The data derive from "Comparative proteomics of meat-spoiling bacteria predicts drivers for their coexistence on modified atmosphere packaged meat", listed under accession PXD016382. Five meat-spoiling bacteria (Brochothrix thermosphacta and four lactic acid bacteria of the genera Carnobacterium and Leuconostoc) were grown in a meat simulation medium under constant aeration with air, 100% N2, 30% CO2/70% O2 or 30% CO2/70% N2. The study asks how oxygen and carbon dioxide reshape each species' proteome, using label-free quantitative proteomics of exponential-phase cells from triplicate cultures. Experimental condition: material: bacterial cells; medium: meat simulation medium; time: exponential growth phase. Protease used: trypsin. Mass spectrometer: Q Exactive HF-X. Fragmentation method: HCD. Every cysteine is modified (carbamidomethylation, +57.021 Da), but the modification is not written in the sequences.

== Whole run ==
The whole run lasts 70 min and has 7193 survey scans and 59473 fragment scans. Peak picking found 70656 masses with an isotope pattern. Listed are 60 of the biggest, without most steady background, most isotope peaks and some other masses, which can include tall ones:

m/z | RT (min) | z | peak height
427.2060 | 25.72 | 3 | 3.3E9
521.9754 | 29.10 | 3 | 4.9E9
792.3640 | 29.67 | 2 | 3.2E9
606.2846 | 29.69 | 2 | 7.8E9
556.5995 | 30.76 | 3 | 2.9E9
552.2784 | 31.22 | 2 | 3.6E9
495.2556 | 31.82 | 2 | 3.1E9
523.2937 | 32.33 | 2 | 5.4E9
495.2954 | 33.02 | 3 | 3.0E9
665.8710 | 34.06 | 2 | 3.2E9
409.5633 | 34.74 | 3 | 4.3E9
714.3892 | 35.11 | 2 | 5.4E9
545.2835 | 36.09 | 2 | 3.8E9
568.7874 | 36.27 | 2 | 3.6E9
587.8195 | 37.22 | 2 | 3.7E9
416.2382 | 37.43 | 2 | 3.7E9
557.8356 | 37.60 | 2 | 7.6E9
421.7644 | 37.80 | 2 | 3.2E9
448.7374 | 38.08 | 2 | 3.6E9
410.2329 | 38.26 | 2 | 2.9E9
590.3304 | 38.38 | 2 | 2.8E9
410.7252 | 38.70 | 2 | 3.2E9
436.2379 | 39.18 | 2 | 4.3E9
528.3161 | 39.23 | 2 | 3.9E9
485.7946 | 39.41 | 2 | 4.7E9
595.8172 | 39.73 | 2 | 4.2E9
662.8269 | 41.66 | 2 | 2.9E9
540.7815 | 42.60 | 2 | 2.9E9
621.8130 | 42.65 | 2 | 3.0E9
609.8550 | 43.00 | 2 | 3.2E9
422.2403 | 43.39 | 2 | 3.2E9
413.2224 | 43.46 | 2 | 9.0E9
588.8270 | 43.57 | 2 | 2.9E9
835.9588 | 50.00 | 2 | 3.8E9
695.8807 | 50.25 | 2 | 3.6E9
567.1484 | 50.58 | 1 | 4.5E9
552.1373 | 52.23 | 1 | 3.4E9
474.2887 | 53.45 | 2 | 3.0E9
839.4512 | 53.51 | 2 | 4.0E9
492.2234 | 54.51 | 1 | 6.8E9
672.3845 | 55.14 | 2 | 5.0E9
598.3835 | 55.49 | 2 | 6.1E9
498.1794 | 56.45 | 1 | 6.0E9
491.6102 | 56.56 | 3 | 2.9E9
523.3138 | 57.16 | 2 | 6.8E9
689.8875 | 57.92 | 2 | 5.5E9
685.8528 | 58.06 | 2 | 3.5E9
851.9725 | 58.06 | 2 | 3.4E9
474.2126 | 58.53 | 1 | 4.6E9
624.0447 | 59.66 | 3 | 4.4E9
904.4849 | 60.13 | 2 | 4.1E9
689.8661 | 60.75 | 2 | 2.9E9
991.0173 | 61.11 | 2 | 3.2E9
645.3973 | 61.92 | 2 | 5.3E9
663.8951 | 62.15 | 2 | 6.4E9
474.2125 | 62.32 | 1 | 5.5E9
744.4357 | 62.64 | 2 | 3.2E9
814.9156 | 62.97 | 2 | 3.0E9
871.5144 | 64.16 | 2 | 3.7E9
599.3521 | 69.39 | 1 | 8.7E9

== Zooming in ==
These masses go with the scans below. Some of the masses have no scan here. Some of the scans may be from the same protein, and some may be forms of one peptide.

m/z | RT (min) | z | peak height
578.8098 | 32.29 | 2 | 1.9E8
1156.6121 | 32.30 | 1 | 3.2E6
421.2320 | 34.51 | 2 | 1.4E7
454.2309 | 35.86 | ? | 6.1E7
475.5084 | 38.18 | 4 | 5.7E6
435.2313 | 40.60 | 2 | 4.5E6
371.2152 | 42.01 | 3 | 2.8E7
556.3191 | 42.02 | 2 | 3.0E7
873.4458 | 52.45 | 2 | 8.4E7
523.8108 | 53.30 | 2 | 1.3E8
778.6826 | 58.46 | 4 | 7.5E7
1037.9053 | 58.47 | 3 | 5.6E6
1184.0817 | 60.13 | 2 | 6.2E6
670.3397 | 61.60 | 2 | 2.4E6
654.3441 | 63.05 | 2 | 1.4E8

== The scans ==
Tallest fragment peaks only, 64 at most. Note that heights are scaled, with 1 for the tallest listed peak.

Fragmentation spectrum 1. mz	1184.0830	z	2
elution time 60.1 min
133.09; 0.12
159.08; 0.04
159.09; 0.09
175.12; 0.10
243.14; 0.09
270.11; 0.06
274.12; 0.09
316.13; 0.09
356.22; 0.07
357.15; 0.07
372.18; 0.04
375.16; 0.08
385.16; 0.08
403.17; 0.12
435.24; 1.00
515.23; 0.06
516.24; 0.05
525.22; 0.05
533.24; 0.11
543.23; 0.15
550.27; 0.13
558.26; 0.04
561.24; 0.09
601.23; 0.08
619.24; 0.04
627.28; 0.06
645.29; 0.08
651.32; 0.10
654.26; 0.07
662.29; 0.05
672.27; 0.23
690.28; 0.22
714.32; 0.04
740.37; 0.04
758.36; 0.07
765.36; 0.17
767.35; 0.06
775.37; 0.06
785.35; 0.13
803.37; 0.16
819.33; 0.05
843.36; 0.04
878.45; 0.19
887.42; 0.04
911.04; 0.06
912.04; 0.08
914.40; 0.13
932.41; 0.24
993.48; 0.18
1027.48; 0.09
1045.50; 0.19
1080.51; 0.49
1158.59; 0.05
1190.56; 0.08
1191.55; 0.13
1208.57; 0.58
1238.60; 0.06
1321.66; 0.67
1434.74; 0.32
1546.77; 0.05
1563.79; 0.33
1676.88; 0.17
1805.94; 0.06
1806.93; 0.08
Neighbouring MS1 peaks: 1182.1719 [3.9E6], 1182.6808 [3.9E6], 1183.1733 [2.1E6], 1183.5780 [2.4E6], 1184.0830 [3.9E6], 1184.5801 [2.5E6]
Peak assignments: {"b2": 159.08, "Imm-W": 159.09, "y1": 175.12, "int. EI": 243.14, "b3-18": 270.11, "int. SW": 274.12, "int. WE": 316.13, "int. IEI": 356.22, "b4-18": 357.15, "int. EIE": 372.18, "b4": 375.16, "int. ESW-18": 385.16, "int. ESW": 403.17, "y3": 435.24, "y4-17": 533.24, "b5-18": 543.23, "y4": 550.27, "int. WEIE": 558.26, "b5": 561.24, "y5": 651.32, "a6": 662.29, "b6-18": 672.27, "b6": 690.28, "y6": 765.36, "a7": 775.37, "b7-18": 785.35, "b7": 803.37, "y7": 878.45, "b8-18": 914.40, "b8": 932.41, "y8": 993.48, "b9-18": 1027.48, "b9": 1045.50, "y9": 1080.51, "b10": 1158.59, "y10-18": 1190.56, "y10-17": 1191.55, "y10": 1208.57, "y11": 1321.66, "y12": 1434.74, "y13-17": 1546.77, "y13": 1563.79, "y14": 1676.88}
Top hit: ASESWEIEIIQSDLNTDPYR at M+1 - 0.99

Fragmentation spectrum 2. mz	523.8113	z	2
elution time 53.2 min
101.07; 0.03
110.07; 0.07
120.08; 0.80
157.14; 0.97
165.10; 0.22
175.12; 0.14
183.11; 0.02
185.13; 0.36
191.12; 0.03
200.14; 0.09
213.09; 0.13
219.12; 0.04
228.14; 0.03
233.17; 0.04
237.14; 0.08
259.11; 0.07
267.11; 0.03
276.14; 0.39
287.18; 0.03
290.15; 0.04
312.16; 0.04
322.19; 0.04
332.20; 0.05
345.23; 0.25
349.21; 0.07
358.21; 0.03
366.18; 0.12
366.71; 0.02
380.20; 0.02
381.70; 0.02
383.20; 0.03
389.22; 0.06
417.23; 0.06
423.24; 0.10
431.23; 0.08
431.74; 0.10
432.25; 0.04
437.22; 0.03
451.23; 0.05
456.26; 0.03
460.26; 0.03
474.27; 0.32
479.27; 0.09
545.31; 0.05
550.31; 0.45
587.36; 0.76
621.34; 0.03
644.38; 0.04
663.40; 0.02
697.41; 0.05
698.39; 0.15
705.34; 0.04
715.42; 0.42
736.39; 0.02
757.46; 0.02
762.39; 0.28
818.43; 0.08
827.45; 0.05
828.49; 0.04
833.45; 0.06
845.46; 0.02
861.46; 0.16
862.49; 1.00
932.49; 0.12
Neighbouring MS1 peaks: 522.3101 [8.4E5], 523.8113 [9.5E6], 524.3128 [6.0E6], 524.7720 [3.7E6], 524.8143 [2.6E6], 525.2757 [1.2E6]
Peak assignments: {"Imm-Q": 101.07, "Imm-F": 120.08, "a2": 157.14, "y1": 175.12, "b2": 185.13, "int. FQ": 276.14, "b3": 332.20, "y3": 345.23, "y6-18^2+": 349.21, "y6^2+": 358.21, "int. IFQ": 389.22, "y7-17^2+": 423.24, "y7^2+": 431.74, "y4-18": 456.26, "b4": 460.26, "y4": 474.27, "y5": 587.36, "y6-18": 697.41, "y6-17": 698.39, "y6": 715.42, "y7-17": 845.46, "y7": 862.49}
Top hit: AIFQLEGLR - 0.99

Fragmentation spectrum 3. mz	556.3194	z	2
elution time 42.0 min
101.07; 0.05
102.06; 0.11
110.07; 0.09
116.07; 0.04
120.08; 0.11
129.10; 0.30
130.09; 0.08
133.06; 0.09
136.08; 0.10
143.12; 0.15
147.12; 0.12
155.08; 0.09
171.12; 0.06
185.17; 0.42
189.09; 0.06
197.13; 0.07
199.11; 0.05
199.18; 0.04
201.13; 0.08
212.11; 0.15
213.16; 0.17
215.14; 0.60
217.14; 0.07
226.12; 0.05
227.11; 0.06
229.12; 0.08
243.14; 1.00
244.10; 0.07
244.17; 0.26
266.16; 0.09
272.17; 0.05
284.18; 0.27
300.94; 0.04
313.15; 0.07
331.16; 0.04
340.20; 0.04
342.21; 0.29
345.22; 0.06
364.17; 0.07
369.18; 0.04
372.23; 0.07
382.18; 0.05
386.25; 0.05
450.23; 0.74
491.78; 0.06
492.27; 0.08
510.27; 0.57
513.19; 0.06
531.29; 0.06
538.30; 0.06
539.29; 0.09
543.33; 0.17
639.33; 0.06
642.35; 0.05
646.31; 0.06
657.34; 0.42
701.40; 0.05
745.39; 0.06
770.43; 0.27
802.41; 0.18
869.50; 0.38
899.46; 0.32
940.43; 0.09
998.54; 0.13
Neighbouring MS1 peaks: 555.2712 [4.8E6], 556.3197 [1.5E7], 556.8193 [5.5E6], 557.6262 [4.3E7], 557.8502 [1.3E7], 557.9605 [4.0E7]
Peak assignments: {"Imm-E": 102.06, "Imm-H": 110.07, "Imm-F": 120.08, "y1-18": 129.10, "y1-17": 130.09, "y1": 147.12, "int. VI-28": 185.17, "int. PE-28": 199.11, "int. EV-28": 201.13, "int. VI": 213.16, "a2": 215.14, "int. PE": 227.11, "int. EV": 229.12, "b2": 243.14, "y2-18": 266.16, "y2": 284.18, "b3": 342.21, "int. PEH": 364.17, "y4": 510.27, "y5-18": 639.33, "y5": 657.34, "y6": 770.43, "y7": 869.50, "y8": 998.54}
Top hit: IEVIFPEHK - 0.99

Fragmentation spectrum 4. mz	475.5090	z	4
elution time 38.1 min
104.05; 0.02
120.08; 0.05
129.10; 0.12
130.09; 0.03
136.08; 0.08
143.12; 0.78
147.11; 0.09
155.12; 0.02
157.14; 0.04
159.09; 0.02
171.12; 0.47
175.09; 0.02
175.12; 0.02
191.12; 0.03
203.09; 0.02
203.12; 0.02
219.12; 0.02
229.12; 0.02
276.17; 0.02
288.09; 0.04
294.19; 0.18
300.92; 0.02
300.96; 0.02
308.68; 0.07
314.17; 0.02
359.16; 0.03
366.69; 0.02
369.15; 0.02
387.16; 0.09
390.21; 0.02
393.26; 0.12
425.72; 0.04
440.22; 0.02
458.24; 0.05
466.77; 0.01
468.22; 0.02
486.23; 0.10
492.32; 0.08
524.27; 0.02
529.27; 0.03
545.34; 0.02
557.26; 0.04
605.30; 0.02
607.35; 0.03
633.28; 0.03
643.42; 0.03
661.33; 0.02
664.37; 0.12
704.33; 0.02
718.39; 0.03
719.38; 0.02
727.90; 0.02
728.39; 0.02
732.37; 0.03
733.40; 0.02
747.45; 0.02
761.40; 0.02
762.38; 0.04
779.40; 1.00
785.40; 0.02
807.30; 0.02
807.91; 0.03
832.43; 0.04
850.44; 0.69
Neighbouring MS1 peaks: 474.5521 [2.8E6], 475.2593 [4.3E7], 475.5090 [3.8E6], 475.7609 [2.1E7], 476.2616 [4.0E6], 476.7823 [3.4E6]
Peak assignments: {"y1-18": 129.10, "y1-17": 130.09, "Imm-Y": 136.08, "a2": 143.12, "y1": 147.11, "b2": 171.12, "y6": 643.42, "y14-17^2+": 719.38, "y14^2+": 727.90, "y14^2+ isotope": 728.39, "y15^2+": 807.91}
Top hit: VAICGGDAGKYYPSALKK at M+1 - 0.80

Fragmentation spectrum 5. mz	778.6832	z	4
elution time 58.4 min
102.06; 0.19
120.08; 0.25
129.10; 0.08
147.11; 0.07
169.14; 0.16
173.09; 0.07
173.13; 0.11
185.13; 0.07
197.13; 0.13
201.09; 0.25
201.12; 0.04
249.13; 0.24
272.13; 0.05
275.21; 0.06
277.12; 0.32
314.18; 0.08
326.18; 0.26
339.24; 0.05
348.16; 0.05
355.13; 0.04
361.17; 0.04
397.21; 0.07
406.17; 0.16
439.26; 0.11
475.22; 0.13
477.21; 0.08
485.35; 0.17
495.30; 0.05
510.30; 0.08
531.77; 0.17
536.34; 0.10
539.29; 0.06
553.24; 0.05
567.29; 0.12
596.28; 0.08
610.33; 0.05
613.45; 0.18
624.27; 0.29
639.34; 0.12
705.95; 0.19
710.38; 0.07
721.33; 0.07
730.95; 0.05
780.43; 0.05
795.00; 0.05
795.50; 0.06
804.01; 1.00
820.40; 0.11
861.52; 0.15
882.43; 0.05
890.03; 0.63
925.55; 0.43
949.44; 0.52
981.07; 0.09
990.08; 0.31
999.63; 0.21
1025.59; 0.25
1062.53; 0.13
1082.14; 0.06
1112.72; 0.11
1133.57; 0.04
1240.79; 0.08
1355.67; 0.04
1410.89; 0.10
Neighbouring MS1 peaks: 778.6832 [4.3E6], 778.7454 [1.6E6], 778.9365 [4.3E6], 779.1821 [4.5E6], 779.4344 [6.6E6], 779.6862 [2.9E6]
Peak assignments: {"Imm-E": 102.06, "Imm-F": 120.08, "y1-18": 129.10, "y1": 147.11, "int. PV-28": 169.14, "int. AE-28": 173.09, "int. LA": 185.13, "int. PV": 197.13, "int. AE": 201.09, "a2": 249.13, "int. AEA": 272.13, "y2": 275.21, "b2": 277.12, "int. ELA": 314.18, "int. PVE": 326.18, "int. KPI": 339.24, "int. EFA": 348.16, "int. APVE": 397.21, "b3": 406.17, "int. PVEL": 439.26, "int. EEFA": 477.21, "y4": 485.35, "int. PVGLQ": 495.30, "int. PVELA": 510.30, "y15^3+": 536.34, "b4": 553.24, "a5": 596.28, "y5": 613.45, "b5": 624.27, "int. PVELAE": 639.34, "y13^2+": 705.95, "b6": 721.33, "y15-18^2+": 795.00, "y15-17^2+": 795.50, "y15^2+": 804.01, "b7": 820.40, "y16^2+": 861.52, "y17^2+": 890.03, "y18^2+": 925.55, "b8": 949.44, "y19-18^2+": 981.07, "y19^2+": 990.08, "y9": 999.63, "y20^2+": 1025.59, "b9": 1062.53, "y21^2+": 1082.14, "y10": 1112.72, "b10": 1133.57, "y11": 1240.79, "y13": 1410.89}
Top hit: FEEFAPVELAEAGDPVGLQIGTLDKPIKK - 0.99

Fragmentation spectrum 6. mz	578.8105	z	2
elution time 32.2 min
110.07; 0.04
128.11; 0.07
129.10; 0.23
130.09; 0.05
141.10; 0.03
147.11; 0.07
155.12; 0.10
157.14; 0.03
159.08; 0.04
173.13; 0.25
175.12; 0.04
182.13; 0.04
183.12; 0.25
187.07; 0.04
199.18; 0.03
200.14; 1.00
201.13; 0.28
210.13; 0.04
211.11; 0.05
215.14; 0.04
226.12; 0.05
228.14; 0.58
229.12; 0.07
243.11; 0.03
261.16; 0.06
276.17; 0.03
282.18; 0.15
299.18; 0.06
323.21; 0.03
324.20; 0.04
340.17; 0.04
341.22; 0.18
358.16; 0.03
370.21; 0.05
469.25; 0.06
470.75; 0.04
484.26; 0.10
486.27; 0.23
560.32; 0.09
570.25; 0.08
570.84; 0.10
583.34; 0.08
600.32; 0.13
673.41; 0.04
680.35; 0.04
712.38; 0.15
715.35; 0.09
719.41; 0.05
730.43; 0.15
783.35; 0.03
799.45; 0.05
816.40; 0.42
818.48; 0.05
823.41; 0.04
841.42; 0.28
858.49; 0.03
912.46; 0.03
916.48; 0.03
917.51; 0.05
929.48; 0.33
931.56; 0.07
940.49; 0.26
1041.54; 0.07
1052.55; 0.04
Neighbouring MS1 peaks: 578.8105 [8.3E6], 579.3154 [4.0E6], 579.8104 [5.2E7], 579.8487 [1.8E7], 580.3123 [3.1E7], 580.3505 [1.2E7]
Peak assignments: {"y1-18": 129.10, "y1-17": 130.09, "y1": 147.11, "a2": 200.14, "b2-18": 210.13, "b2-17": 211.11, "int. IT": 215.14, "int. PQ": 226.12, "b2": 228.14, "int. QN": 243.11, "y2": 261.16, "b3-18": 323.21, "b3-17": 324.20, "int. NPQ": 340.17, "b3": 341.22, "y4-17": 469.25, "y4": 486.27, "y5": 600.32, "y6": 715.35, "y7": 816.40, "y8-17": 912.46, "y8": 929.48}
Top hit: NLITDNPQNK - 0.99
Probable co-eluting peptide: DANQGINAVTR [z=2] - y1 175.12, b2 187.07, y2 276.17, y5 560.32, y6 673.41, y7 730.43, y8 858.49

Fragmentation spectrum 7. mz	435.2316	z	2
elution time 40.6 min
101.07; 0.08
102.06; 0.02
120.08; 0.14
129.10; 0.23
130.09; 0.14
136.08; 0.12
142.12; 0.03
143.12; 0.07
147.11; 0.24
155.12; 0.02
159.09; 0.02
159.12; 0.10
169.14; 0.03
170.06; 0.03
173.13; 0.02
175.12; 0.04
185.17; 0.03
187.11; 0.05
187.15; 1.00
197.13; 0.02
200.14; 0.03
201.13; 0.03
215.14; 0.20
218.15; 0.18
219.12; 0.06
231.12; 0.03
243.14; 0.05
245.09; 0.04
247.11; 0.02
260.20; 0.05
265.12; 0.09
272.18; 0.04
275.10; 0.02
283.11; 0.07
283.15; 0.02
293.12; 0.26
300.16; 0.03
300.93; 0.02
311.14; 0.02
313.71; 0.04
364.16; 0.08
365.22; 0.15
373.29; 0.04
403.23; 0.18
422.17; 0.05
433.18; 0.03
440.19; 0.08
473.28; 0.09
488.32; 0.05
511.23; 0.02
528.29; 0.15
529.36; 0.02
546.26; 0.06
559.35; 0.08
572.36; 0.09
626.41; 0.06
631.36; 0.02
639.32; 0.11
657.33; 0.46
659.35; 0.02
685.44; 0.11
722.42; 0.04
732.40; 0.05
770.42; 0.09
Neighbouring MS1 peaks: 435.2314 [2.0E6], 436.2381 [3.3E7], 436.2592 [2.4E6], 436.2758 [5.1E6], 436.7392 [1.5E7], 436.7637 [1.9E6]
Peak assignments: {"y1-18": 129.10, "y1-17": 130.09, "Imm-Y": 136.08, "y1": 147.11, "b2-64": 247.11, "y2": 260.20, "a2": 283.11, "y3": 373.29, "parent-64^2+": 403.23, "b4-64": 433.18, "y4": 488.32, "b5-64": 546.26, "y5": 559.35, "b6-64": 659.35, "y6": 722.42}
Top hit: M[Oxidation]YADLLK - 0.90

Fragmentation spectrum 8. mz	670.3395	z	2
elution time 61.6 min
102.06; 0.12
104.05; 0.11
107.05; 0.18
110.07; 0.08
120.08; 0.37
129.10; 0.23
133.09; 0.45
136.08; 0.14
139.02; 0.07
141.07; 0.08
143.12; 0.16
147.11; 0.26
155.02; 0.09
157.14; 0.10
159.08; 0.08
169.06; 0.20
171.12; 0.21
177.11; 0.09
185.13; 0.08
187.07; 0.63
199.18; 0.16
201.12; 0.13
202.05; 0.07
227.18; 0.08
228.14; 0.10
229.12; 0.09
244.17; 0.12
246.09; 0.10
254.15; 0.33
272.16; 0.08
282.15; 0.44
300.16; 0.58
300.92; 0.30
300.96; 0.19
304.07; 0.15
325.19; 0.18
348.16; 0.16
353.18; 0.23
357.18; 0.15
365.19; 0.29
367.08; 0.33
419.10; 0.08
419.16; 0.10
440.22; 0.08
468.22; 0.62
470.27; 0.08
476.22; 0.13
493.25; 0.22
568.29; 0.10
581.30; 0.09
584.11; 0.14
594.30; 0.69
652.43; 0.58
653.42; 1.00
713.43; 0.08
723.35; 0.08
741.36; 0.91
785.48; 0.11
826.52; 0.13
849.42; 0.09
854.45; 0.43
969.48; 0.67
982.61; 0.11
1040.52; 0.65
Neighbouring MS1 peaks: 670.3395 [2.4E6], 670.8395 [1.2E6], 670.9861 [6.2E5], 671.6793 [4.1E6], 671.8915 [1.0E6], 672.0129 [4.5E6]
Peak assignments: {"a1": 102.06, "Imm-F": 120.08, "y1-18": 129.10, "int. GL-28": 143.12, "y1": 147.11, "int. LA-28": 157.14, "a2": 159.08, "b2-18": 169.06, "int. GL": 171.12, "int. LA": 185.13, "b2": 187.07, "int. DL-28": 201.12, "int. DL": 229.12, "a3": 272.16, "b3-18": 282.15, "b3": 300.16, "y2-17": 348.16, "b4-18": 353.18, "int. GLAD": 357.18, "y2": 365.19, "b5-18": 468.22, "y3-17": 476.22, "y3": 493.25, "b6-18": 581.30, "y4": 594.30, "y5-18": 723.35, "y5": 741.36, "y6": 854.45, "y7": 969.48, "y8": 1040.52}
Top hit: EGLADLFTQW[Dioxidation]K - 0.90

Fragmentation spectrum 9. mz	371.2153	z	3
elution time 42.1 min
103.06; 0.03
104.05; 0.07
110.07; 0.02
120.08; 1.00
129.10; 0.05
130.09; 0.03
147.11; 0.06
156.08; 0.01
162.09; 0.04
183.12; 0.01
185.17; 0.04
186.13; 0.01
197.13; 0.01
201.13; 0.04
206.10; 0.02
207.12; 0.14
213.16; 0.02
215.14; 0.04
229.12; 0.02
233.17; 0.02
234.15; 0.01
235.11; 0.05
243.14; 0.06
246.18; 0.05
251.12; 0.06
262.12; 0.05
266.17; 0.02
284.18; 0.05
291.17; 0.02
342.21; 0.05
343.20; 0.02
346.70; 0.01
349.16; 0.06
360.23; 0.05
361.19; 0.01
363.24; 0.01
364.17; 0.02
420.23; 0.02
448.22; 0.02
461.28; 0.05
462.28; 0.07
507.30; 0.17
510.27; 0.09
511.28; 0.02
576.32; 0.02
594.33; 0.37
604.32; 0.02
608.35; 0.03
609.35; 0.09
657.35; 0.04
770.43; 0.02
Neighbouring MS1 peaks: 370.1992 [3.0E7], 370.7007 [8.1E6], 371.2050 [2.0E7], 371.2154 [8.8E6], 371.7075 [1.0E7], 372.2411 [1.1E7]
The same neutral mass as scan 3, in a different charge state and at about the same time. Recurring here: that scan's b2, b3, y1, y2, y4, y5 and y6.
Peak assignments: {"Imm-H": 110.07, "Imm-F": 120.08, "y1-18": 129.10, "y1-17": 130.09, "y1": 147.11, "int. VI-28": 185.17, "int. EV-28": 201.13, "y3^2+": 207.12, "int. VI": 213.16, "a2": 215.14, "int. EV": 229.12, "b2": 243.14, "y2-18": 266.17, "y2": 284.18, "b3": 342.21, "int. PEH": 364.17, "y4": 510.27, "y5": 657.35, "y6": 770.43}
Top hit: IEVIFPEHK - 0.99

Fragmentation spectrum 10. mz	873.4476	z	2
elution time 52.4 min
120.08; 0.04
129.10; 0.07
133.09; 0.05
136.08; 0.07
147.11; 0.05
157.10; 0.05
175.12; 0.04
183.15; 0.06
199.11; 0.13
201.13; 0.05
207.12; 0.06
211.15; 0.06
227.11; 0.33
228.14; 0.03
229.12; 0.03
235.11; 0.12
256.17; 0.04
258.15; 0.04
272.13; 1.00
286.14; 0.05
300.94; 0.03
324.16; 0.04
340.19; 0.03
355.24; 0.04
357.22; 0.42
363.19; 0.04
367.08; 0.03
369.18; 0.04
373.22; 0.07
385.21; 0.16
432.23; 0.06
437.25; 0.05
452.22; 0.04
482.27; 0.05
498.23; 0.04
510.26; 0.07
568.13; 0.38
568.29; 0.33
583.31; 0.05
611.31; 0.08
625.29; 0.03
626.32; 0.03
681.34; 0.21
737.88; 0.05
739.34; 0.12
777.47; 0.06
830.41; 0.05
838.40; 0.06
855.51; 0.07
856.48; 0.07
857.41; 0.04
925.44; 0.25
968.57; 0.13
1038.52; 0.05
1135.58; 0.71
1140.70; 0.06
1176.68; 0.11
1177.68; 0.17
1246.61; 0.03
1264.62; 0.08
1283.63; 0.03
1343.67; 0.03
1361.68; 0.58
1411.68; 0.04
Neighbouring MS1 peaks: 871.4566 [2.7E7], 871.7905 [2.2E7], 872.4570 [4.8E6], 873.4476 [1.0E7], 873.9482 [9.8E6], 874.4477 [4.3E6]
Peak assignments: {"Imm-F": 120.08, "a2": 129.10, "y1": 147.11, "b2": 157.10, "int. LP-28": 183.15, "int. PE-28": 199.11, "int. IS": 201.13, "int. FS-28": 207.12, "int. LP": 211.15, "int. PE": 227.11, "int. DL": 229.12, "int. FS": 235.11, "y2-18": 258.15, "b3": 272.13, "int. GDL": 286.14, "int. PEP": 324.16, "int. LPE": 340.19, "a4": 357.22, "y3": 363.19, "b4": 385.21, "int. LPEP": 437.25, "b5": 482.27, "y4": 510.26, "y10^2+": 568.29, "a6": 583.31, "b6": 611.31, "y5": 625.29, "int. PISVND": 626.32, "y12^2+": 681.34, "y13^2+": 737.88, "y6": 739.34, "y7": 838.40, "y8": 925.44, "y9": 1038.52, "y10": 1135.58, "y11-18": 1246.61, "y11": 1264.62, "y12-18": 1343.67, "y12": 1361.68}
Top hit: VGDLPEPISVNDFSEK - 0.99

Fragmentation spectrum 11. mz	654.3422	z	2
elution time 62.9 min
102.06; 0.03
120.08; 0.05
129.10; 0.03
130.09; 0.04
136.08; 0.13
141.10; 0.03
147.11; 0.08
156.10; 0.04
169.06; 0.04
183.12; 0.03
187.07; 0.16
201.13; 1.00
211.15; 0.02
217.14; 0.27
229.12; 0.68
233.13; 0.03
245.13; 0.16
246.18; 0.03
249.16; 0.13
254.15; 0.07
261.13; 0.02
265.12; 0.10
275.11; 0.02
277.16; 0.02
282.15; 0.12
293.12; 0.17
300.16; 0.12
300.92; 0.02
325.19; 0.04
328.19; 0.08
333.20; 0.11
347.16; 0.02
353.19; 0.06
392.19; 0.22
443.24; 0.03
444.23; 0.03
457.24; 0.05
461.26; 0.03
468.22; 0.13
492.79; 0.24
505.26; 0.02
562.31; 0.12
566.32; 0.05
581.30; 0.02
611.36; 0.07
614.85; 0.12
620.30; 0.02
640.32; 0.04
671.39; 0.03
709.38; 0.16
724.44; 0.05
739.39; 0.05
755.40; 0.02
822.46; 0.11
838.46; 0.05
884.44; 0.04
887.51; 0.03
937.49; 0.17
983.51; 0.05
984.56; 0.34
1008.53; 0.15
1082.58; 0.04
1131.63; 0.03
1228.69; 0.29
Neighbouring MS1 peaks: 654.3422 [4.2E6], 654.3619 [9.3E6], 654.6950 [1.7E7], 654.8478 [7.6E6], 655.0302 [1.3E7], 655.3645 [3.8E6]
Relative to scan 8, this peptide measures about 31.99 Da lighter. Shared peaks include that scan's b2, b3 and y1. Moved by the same mass: that scan's y2 to 333.20, y3 to 461.26, y4 to 562.31, y5 to 709.38, y6 to 822.46.
Peak assignments: {"a1": 102.06, "Imm-F": 120.08, "y1-18": 129.10, "y1-17": 130.09, "y1": 147.11, "b2-18": 169.06, "b2": 187.07, "b3-18": 282.15, "b3": 300.16, "y2": 333.20, "b4-18": 353.19, "y3-18": 443.24, "y3-17": 444.23, "y3": 461.26, "b5-18": 468.22, "y4": 562.31, "b6-18": 581.30, "y5": 709.38, "y6": 822.46, "y7": 937.49, "y8": 1008.53}
Top hit: EGLADLFTQWK - 0.99
Probable co-eluting peptide: DIVEYIPFPYLHEVVK [z=3] - b2 229.12, y2 246.18, b3 328.19, b4 457.24, y5 611.36, b5 620.30, y6 724.44, y7 887.51, y8 984.56, y9 1131.63, y10 1228.69

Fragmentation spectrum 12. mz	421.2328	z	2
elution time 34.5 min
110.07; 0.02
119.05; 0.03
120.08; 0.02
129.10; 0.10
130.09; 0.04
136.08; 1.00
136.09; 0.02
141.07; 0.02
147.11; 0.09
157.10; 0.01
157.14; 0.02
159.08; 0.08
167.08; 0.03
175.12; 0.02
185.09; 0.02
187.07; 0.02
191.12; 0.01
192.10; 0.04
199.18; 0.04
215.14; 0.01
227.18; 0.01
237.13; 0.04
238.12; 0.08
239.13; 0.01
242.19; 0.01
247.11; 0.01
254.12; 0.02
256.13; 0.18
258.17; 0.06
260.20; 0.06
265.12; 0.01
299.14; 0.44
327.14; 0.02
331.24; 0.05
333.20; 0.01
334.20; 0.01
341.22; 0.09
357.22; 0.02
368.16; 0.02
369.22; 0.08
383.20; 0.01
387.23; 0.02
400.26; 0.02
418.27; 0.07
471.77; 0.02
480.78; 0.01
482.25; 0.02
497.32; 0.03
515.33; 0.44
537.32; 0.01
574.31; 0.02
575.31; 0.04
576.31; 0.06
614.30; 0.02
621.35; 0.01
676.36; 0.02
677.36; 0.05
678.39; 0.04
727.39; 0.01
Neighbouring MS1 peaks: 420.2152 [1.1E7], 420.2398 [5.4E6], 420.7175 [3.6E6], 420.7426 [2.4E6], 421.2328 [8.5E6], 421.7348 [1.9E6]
Peak assignments: {"y1-18": 129.10, "y1-17": 130.09, "Imm-Y": 136.08, "int. SA-18": 141.07, "y1": 147.11, "int. PS-28": 157.10, "int. SA": 159.08, "int. PS-18": 167.08, "int. PS": 185.09, "int. PSA-18": 238.12, "y2-18": 242.19, "int. PSA": 256.13, "y5^2+": 258.17, "y2": 260.20, "a2": 299.14, "b2": 327.14, "y3": 331.24, "int. PSAL": 369.22, "y4-18": 400.26, "y4": 418.27, "y5-18": 497.32, "y5": 515.33, "y6": 678.39}
Top hit: YYPSALK - 0.99

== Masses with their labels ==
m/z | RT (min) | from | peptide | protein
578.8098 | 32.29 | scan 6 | NLITDNPQNK | GTP cyclohydrolase 1 type 2 homolog (A0A7Z8CXW9)
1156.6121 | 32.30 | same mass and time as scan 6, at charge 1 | NLITDNPQNK | GTP cyclohydrolase 1 type 2 homolog (A0A7Z8CXW9)
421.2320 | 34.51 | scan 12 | YYPSALK | GTP cyclohydrolase 1 type 2 homolog (A0A7Z8CXW9)
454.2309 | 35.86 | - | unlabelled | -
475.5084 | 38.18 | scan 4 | VAICGGDAGKYYPSALKK at M+1 (uncertain) | GTP cyclohydrolase 1 type 2 homolog (A0A7Z8CXW9), if the peptide is right
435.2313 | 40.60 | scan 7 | M[Oxidation]YADLLK | GTP cyclohydrolase 1 type 2 homolog (A0A7Z8CXW9)
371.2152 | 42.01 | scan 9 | IEVIFPEHK | GTP cyclohydrolase 1 type 2 homolog (A0A7Z8CXW9)
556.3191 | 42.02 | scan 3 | IEVIFPEHK | GTP cyclohydrolase 1 type 2 homolog (A0A7Z8CXW9)
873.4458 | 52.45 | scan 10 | VGDLPEPISVNDFSEK | GTP cyclohydrolase 1 type 2 homolog (A0A7Z8CXW9)
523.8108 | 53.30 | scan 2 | AIFQLEGLR | GTP cyclohydrolase 1 type 2 homolog (A0A7Z8CXW9)
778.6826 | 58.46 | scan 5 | FEEFAPVELAEAGDPVGLQIGTLDKPIKK | GTP cyclohydrolase 1 type 2 homolog (A0A7Z8CXW9)
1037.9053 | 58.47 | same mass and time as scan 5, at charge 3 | FEEFAPVELAEAGDPVGLQIGTLDKPIKK | GTP cyclohydrolase 1 type 2 homolog (A0A7Z8CXW9)
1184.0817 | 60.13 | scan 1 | ASESWEIEIIQSDLNTDPYR at M+1 | GTP cyclohydrolase 1 type 2 homolog (A0A7Z8CXW9)
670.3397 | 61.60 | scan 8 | EGLADLFTQW[Dioxidation]K | GTP cyclohydrolase 1 type 2 homolog (A0A7Z8CXW9)
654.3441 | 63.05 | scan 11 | EGLADLFTQWK | GTP cyclohydrolase 1 type 2 homolog (A0A7Z8CXW9)

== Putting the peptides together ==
- Scans 1, 2, 3, 5, 6, 7, 8, 9, 10, 11 and 12: 9 peptides of GTP cyclohydrolase 1 type 2 homolog (CKN69_09840, A0A7Z8CXW9). These scans cover residues 13-41, 77-93, 204-212, 248-263, 266-274, 297-303 and 342-372 of its 374 residues. Scan 4 may belong here too.